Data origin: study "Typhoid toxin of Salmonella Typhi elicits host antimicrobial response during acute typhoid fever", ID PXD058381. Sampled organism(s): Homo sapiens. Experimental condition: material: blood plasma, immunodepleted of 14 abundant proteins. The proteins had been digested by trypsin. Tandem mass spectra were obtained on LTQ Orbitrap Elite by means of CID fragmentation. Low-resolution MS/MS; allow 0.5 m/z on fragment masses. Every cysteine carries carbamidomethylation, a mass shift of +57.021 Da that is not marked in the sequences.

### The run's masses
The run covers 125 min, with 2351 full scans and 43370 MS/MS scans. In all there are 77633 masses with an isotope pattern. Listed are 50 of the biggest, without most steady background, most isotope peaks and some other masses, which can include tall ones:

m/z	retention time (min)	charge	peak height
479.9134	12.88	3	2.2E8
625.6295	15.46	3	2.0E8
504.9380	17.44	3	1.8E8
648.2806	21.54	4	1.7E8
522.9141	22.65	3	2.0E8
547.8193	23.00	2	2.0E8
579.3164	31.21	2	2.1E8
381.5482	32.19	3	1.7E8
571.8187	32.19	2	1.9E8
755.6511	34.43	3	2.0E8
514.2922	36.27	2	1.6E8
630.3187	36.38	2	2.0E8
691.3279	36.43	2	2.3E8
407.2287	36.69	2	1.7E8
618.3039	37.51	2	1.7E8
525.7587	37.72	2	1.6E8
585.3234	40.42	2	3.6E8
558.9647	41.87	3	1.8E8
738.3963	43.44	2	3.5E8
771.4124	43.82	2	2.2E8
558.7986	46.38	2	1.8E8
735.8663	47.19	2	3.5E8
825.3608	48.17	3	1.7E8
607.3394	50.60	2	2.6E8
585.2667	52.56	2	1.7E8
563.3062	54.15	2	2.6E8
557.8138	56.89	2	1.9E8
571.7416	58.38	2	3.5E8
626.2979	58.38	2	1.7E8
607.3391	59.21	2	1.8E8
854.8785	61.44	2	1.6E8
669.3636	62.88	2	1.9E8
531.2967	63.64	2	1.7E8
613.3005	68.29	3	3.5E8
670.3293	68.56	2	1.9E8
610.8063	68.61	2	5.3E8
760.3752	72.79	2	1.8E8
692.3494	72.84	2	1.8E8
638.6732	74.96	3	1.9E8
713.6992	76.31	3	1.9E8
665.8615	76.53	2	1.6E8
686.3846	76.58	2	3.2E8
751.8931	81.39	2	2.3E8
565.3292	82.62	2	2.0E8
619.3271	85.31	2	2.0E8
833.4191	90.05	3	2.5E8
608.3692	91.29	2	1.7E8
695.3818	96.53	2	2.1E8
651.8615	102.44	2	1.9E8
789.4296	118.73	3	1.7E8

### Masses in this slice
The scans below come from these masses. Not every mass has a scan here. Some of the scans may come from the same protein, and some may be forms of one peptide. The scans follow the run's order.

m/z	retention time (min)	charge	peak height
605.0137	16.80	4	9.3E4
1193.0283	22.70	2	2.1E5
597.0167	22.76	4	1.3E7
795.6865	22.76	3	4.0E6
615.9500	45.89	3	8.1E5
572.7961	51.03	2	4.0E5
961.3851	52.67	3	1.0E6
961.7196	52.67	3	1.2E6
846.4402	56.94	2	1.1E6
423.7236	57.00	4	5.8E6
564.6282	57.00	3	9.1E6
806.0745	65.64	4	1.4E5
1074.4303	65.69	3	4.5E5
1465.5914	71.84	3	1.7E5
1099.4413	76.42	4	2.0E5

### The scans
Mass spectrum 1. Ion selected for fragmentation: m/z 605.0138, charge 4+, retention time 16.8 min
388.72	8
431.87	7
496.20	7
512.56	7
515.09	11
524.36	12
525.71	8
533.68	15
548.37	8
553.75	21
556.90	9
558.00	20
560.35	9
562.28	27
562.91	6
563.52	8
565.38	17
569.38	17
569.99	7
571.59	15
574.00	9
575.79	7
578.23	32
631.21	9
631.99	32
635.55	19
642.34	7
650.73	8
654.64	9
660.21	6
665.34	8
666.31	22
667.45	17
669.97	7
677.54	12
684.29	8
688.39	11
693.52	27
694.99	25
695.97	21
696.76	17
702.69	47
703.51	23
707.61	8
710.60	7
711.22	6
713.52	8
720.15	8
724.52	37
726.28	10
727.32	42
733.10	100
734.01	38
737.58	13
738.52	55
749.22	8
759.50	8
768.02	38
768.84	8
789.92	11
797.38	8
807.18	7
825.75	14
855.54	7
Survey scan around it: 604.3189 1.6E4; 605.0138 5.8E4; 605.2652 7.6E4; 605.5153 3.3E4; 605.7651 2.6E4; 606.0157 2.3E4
Interpreted peaks: 631.99 is y11 2+, 724.52 is y14 2+ +GGA, 768.02 is y15 2+ +S, 733.10 is y21 3+, 711.22 is b6, 578.23 is b12 2+
Peptide matches:
- GM[+31.9898]DSCKGDSGGAFAVQDPNDKTK: likely

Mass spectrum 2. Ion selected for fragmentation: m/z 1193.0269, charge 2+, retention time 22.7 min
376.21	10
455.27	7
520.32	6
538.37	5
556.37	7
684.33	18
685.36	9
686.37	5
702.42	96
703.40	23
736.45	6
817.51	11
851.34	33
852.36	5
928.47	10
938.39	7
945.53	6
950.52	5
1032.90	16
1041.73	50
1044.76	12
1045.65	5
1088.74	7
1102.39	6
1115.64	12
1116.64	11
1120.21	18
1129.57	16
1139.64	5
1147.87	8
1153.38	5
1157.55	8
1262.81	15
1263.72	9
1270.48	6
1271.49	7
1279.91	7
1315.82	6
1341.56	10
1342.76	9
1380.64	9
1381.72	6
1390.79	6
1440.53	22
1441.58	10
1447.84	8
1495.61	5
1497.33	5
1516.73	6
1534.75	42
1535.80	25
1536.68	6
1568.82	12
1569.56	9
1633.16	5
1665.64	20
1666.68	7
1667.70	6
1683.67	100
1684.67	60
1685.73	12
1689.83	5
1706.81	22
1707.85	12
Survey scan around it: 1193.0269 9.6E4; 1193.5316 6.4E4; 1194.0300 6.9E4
Interpreted peaks: 376.21 is y3 +KTK, 702.42 is y6 +PND, 817.51 is y7 +D, 945.53 is y8 +Q, 1044.76 is y9 +V, 1115.64 is y10 +A, 1262.81 is y11 +F, 1390.79 is y13 +GA, 1447.84 is y14 +G, 1534.75 is y15 +S, 1706.81 is y17 +GD, 1041.73 is y20 2+ +SCK, 736.45 is b7, 851.34 is b8 +D, 938.39 is b9 +S, 1270.48 is b13, 1341.56 is b14 +A, 1440.53 is b15 +V, 1568.82 is b16 +Q, 1683.67 is b17 +D, 1120.21 is b22 2+, 684.33 is y6-H2O, 928.47 is y8-NH3, 1315.82 is y12-H2O, 1516.73 is y15-H2O, 1689.83 is y17-NH3, 1665.64 is b17-H2O, 703.40 is y6 13C, 852.36 is b8 13C, 1045.65 is y9 13C, 1116.64 is y10 13C, 1263.72 is y11 13C, 1342.76 is b14 13C, 1441.58 is b15 13C, 1535.80 is y15 13C, 1684.67 is b17 13C, 1707.85 is y17 13C
Peptide matches:
- GMDSCKGDSGGAFAVQDPNDKTK: near certain

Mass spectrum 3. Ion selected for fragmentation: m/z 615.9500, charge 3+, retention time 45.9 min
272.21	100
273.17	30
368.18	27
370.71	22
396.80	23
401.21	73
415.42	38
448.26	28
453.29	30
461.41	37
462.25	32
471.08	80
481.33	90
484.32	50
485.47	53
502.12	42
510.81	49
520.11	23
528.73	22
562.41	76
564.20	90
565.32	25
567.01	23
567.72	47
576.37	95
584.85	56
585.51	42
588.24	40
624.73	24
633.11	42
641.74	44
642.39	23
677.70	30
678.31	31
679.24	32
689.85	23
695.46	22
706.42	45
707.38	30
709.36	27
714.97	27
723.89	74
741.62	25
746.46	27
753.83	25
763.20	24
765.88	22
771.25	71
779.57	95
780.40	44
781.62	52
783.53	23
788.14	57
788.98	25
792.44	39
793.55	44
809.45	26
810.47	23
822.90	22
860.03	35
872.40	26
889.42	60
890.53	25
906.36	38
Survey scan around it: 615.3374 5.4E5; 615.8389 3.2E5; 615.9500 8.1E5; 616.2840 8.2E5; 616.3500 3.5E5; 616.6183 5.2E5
Interpreted peaks: 272.21 is y2 +PR, 401.21 is y3 +E, 564.20 is y4 +Y, 678.31 is y5 +N, 792.44 is y6 +N, 906.36 is y7 +N, 576.37 is y9 2+ +NM, 481.33 is b4, 695.46 is b6 +IT, 809.45 is b7 +N, 471.08 is b8 2+ +M, 584.85 is b10 2+ +NN, 641.74 is b11 2+ +N, 788.14 is b13 2+ +YE, 565.32 is y4 13C
Peptide matches:
- FD[-18.0106]HVITNMNNNYEPR: likely
- FDHVIT[-18.0106]NMNNNYEPR: long shot

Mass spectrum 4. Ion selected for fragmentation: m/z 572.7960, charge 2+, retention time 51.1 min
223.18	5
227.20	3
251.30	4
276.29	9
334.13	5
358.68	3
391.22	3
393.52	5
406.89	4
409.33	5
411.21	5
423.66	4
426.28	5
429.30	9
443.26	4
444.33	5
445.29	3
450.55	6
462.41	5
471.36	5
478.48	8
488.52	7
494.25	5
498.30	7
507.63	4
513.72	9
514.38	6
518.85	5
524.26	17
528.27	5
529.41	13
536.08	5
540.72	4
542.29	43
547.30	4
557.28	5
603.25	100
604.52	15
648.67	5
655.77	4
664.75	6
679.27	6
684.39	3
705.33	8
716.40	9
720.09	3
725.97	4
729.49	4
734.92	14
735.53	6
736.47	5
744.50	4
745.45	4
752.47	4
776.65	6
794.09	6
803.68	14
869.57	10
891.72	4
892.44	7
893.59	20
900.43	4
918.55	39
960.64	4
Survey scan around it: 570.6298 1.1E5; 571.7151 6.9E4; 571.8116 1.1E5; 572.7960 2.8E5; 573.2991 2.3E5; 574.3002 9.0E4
Interpreted peaks: 276.29 is y2 +TR, 391.22 is y3 +D, 603.25 is y5 +PS[+27.9949], 716.40 is y6 +L, 803.68 is y7 +S, 918.55 is y8 +D, 227.20 is b2 +LL, 429.30 is b4 +DS, 542.29 is b5 +L, 869.57 is b8 +PS[+27.9949]D, 900.43 is y8-H2O, 411.21 is b4-H2O, 524.26 is b5-H2O
Peptide matches:
- LLDSLPS[+27.9949]DTR: very likely

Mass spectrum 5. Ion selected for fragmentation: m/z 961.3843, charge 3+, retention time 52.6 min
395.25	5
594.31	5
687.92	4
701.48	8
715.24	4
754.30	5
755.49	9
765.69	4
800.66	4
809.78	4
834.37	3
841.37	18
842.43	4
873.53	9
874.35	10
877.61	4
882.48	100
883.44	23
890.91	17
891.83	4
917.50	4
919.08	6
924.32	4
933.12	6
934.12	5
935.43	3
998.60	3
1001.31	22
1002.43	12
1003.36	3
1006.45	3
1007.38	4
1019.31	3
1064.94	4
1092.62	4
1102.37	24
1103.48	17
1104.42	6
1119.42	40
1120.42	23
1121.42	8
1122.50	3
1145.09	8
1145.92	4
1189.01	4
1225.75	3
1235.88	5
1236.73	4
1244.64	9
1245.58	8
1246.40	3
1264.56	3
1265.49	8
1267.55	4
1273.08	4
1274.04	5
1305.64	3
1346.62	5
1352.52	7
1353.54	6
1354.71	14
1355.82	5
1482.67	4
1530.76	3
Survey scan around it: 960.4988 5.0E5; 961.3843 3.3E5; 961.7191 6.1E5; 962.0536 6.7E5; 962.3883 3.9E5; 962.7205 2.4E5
Interpreted peaks: 395.25 is y3 +GYR, 594.31 is y5 +AQ, 754.30 is y6 +C, 841.37 is y7 +S, 1001.31 is y8 +C, 1265.49 is y10 +YT, 1352.52 is y11 +S, 882.48 is y15 2+, 1092.62 is y18 2+ +FCL, 1006.45 is b8, 1119.42 is b9 +L, 701.48 is b12 2+ +PGQ, 890.91 is b15 2+ +ESY, 1064.94 is b18 2+ +TCS, 1145.09 is b19 2+ +C, 1244.64 is b21 2+ +AQ, 1273.08 is b22 2+ +G, 1354.71 is b23 2+ +Y, 873.53 is y15-H2O 2+, 1102.37 is y9 or b9-NH3, 842.43 is y7 13C, 1002.43 is y8 13C, 1120.42 is b9 13C, 1353.54 is y11 13C
Peptide matches:
- TDGCQHFCLPGQESYTCSCAQGYR: near certain

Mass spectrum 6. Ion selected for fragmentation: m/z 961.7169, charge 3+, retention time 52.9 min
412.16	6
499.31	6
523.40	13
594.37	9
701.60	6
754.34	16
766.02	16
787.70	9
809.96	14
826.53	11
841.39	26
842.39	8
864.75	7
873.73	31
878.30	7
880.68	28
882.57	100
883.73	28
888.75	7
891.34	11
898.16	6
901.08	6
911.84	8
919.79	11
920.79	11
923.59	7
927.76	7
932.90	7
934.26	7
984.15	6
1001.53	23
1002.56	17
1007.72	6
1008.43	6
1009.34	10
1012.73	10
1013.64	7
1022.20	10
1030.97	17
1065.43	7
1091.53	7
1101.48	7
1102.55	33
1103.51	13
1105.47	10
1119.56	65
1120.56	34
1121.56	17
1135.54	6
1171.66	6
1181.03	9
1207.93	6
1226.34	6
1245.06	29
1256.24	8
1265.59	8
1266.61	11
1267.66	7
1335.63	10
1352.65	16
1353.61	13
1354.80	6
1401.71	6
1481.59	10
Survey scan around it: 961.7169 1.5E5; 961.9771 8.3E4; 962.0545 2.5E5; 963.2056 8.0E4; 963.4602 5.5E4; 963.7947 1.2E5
Interpreted peaks: 523.40 is y4, 594.37 is y5 +A, 754.34 is y6 +C, 841.39 is y7 +S, 1001.53 is y8 +C, 1102.55 is y9 +T, 1265.59 is y10 +Y, 1352.65 is y11 +S, 1481.59 is y12 +E, 882.57 is y15 2+ +PGQ, 809.96 is b14 2+, 891.34 is b15 2+ +Y, 1022.20 is b17 2+ +TC, 1065.43 is b18 2+ +S, 1181.03 is b20 2+ +CA, 1245.06 is b21 2+ +Q, 1335.63 is y11-NH3, 873.73 is y15-H2O 2+, 842.39 is y7 13C, 1002.56 is y8 13C, 1353.61 is y11 13C
Peptide matches:
- TDGCQ[+0.9840]HFCLPGQESYTCSCAQGYR: toss-up
- TDGCQHFCLPGQ[+0.9840]ESYTCSCAQGYR: long shot
- TDGCQHFCLPGQESYTCSCAQGYR as its M+1 isotope: long shot

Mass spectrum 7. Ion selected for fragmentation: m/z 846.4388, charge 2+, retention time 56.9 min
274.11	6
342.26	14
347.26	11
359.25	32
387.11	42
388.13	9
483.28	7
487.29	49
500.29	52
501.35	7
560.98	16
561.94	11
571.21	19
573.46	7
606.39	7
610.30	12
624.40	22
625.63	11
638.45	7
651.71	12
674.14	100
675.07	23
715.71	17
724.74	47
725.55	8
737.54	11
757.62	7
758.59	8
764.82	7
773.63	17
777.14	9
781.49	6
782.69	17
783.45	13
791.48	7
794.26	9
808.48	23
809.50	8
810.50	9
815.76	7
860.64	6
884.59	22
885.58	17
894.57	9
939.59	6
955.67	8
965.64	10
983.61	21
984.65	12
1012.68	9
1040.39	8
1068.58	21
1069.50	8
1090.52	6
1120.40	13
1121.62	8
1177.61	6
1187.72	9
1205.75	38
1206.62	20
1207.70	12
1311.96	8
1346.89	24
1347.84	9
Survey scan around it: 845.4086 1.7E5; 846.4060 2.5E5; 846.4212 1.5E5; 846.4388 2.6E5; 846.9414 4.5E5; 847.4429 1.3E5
Interpreted peaks: 487.29 is y4, 624.40 is y5 +H, 737.54 is y6 +I, 884.59 is y7 +F, 983.61 is y8 +V, 560.98 is y9 2+ +H, 1346.89 is y11 +PE, 674.14 is y11 2+, 724.74 is y12 2+ +T, 808.48 is b7, 955.67 is b8 +F, 1068.58 is b9 +I, 1205.75 is b10 +H, 773.63 is b13 2+ +PGW, 606.39 is y5-H2O, 965.64 is y8-H2O, 791.48 is b7-NH3, 1187.72 is b10-H2O, 1177.61 is a10, 809.50 is b7 13C, 984.65 is y8 13C, 1069.50 is b9 13C, 1206.62 is b10 13C, 1347.84 is y11 13C
Peptide matches:
- MLTPEHVFIHPGWK: near certain

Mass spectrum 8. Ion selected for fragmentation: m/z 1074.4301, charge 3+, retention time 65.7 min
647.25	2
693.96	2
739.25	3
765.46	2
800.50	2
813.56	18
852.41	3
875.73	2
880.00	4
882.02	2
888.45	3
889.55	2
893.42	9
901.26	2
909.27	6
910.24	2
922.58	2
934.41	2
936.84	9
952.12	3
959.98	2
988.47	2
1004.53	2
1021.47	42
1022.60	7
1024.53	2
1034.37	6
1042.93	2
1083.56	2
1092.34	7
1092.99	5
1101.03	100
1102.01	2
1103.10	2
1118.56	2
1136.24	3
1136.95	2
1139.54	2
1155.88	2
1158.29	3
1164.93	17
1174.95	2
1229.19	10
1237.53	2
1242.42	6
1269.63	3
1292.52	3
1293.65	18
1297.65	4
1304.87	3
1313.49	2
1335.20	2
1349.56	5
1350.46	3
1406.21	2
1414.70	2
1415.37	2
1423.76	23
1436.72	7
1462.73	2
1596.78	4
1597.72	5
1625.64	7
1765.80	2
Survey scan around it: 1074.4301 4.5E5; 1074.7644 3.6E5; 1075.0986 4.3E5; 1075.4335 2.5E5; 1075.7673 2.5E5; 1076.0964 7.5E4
Interpreted peaks: 739.25 is y6, 852.41 is y7 +L, 909.27 is y8 +G, 1024.53 is y9 +D, 1625.64 is y14, 813.56 is y14 2+, 936.84 is y16 2+ +SC, 1101.03 is y19 2+ +PCA, 1164.93 is y21 2+ +GA, 1229.19 is y22 2+ +Q, 1293.65 is y23 2+ +E, 1423.76 is y25 2+ +PY, 765.46 is b6, 1021.47 is b9 +QGA, 1118.56 is b10 +P, 1349.56 is b12 +CA, 1436.72 is b13 +S, 1596.78 is b14 +C, 893.42 is b7 or y15 2+, 910.24 is y8 13C, 1022.60 is b9 13C, 1350.46 is b12 13C
Peptide matches:
- LYVPYEQGAPCASCPDNCDDGLCTNGCK: near certain

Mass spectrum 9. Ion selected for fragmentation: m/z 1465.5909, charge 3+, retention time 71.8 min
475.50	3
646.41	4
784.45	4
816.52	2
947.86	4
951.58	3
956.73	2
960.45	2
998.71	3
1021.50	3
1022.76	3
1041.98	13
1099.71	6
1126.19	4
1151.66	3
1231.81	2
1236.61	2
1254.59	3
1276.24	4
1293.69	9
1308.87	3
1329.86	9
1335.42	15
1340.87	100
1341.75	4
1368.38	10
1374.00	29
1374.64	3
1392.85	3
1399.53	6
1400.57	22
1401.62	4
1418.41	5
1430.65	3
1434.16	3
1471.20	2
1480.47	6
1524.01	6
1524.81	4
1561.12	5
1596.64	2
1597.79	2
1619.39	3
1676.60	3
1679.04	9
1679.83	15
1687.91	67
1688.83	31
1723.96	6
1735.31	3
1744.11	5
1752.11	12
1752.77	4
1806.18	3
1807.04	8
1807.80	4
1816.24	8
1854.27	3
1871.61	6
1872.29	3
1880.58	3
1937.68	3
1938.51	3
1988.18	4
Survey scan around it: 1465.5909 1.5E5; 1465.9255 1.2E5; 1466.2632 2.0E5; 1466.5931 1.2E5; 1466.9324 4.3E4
Against scan 8, this peptide measures about 1173.48 Da heavier. The peaks in common include that scan's b9 and b14. Moved by the same mass, divided by the ion's charge: scan 8's y19 2+ to 1687.91 (y28 2+ here), y21 2+ to 1752.11 (y30 2+ here).
Interpreted peaks: 784.45 is y6, 1752.77 is y14, 1293.69 is y21 2+, 1687.91 is y28 2+, 1752.11 is y30 2+ +GA, 1340.87 is y34 3+, 1374.00 is y35 3+ +V, 1021.50 is b9, 1596.64 is b14, 1806.18 is b31 2+, 1041.98 is b18 2+ or y17 2+, 1679.04 is y28-H2O 2+ or y28-NH3 2+, 1597.79 is b14 13C
Peptide matches:
- LYVPYEQGAPCASCPDNCDDGLCTN[+0.9840]GCKYEDLYSNCK: likely

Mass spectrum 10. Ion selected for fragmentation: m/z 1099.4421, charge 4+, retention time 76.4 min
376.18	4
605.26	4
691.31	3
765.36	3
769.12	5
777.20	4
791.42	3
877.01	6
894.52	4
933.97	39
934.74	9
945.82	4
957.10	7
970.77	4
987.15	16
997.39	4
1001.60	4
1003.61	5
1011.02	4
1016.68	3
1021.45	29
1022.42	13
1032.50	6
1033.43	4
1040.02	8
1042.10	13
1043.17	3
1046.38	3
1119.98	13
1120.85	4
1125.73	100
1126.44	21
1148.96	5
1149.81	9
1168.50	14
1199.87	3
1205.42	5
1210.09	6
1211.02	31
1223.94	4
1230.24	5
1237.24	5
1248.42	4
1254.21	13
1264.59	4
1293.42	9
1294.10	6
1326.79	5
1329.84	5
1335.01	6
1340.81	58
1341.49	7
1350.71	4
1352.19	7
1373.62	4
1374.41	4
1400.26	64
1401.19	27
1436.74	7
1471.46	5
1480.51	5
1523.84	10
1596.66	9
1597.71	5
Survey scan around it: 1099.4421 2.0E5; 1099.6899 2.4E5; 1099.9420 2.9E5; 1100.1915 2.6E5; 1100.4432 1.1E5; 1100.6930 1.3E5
Against scan 8, this peptide measures about 1173.47 Da heavier. The peaks in common include scan 8's b6, b9, b13 and b14. Shifted by that mass, divided by the ion's charge: that scan's y14 2+ to 1400.26 (y23 2+ here), y16 2+ to 1523.84 (y25 2+ here).
Interpreted peaks: 877.01 is y14 2+, 957.10 is y15 2+ +C, 1237.24 is y20 2+, 1294.10 is y21 2+ +N, 1400.26 is y23 2+ +PD, 933.97 is y23 3+, 987.15 is y24 3+ +C, 1523.84 is y25 2+ +S, 1125.73 is y28 3+ +PCA, 1168.50 is y30 3+ +GA, 1211.02 is y31 3+ +Q, 1254.21 is y32 3+ +E, 1340.81 is y34 3+ +PY, 376.18 is b3 +LYV, 765.36 is b6 +PYE, 1021.45 is b9 +QGA, 1436.74 is b13, 1596.66 is b14 +C, 1042.10 is b18 2+ or y17 2+, 1022.42 is b9 13C, 1597.71 is b14 13C
Peptide matches:
- LYVPYEQGAPCASCPDNCDDGLCTN[+0.9840]GCKYEDLYSNCK: likely
- LYVPYEQGAPCASCPDNCDDGLCTNGCKYEDLYSN[+0.9840]CK: long shot

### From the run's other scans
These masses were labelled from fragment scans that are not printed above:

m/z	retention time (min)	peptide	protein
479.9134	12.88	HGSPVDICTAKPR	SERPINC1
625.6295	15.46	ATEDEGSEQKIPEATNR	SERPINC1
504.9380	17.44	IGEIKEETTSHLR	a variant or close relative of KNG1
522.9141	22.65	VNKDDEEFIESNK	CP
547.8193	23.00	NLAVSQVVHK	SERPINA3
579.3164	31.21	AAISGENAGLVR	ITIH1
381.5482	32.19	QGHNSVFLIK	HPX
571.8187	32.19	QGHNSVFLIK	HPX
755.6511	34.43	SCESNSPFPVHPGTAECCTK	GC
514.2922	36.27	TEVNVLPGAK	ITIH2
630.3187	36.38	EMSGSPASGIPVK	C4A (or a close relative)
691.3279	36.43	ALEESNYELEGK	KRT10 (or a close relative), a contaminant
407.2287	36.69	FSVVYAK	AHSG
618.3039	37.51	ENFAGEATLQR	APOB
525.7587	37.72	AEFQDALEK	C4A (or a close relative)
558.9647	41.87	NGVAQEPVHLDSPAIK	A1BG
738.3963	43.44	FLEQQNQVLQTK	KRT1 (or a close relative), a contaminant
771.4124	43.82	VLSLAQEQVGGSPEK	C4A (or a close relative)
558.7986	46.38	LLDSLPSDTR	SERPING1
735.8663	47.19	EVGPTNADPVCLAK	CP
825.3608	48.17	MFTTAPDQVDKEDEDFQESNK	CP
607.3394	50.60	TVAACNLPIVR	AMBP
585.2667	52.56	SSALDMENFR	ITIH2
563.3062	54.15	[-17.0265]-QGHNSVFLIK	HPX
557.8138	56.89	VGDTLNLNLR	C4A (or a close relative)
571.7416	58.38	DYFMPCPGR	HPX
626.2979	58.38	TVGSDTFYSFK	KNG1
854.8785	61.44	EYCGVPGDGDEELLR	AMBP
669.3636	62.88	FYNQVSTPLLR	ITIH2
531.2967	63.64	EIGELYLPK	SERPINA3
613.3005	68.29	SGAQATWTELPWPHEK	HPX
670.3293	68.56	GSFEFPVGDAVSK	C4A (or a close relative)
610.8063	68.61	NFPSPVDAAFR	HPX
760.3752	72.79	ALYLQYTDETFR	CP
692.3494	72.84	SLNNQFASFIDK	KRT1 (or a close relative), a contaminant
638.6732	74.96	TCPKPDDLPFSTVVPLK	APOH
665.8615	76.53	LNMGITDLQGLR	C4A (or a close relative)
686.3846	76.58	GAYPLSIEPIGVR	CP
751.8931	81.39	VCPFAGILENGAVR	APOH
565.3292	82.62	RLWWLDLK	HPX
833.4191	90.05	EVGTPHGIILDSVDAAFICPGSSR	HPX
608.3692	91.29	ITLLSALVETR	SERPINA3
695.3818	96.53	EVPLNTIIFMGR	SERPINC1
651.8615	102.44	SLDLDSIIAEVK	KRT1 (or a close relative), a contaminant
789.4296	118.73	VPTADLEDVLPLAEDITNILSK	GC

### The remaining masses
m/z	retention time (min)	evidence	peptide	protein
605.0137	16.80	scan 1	GM[+31.9898]DSCKGDSGGAFAVQDPNDKTK (uncertain)	C1S, if the peptide is right
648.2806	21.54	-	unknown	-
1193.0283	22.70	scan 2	GMDSCKGDSGGAFAVQDPNDKTK	C1S
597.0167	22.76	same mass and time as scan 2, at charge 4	GMDSCKGDSGGAFAVQDPNDKTK	C1S
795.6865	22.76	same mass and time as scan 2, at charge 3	GMDSCKGDSGGAFAVQDPNDKTK	C1S
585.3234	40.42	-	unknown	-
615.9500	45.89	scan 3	FD[-18.0106]HVITNMNNNYEPR (site uncertain)	C1QB
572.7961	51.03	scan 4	LLDSLPS[+27.9949]DTR	SERPING1
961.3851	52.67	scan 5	TDGCQHFCLPGQESYTCSCAQGYR	PROZ
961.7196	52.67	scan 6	TDGCQ[+0.9840]HFCLPGQESYTCSCAQGYR (modification uncertain)	PROZ
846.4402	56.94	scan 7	MLTPEHVFIHPGWK	C1S
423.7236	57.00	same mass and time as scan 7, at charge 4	MLTPEHVFIHPGWK	C1S
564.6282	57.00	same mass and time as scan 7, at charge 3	MLTPEHVFIHPGWK	C1S
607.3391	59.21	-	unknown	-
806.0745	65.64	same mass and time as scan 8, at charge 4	LYVPYEQGAPCASCPDNCDDGLCTNGCK	CRISP3
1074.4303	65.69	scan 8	LYVPYEQGAPCASCPDNCDDGLCTNGCK	CRISP3
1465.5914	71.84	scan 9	LYVPYEQGAPCASCPDNCDDGLCTN[+0.9840]GCKYEDLYSNCK (uncertain)	CRISP3, if the peptide is right
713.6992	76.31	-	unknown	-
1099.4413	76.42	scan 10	LYVPYEQGAPCASCPDNCDDGLCTN[+0.9840]GCKYEDLYSNCK (site uncertain)	CRISP3
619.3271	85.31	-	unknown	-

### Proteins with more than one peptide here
- Scans 2 and 7: 2 peptides of Complement C1s subcomponent (C1S, P09871). These scans cover residues 502-515 and 624-646 of its 688 residues. Scan 1 may belong here too.
- Scans 8 and 10: 2 peptides of Cysteine-rich secretory protein 3 (CRISP3, P54108). These scans cover residues 181-217 of its 245 residues. Scan 9 may belong here too.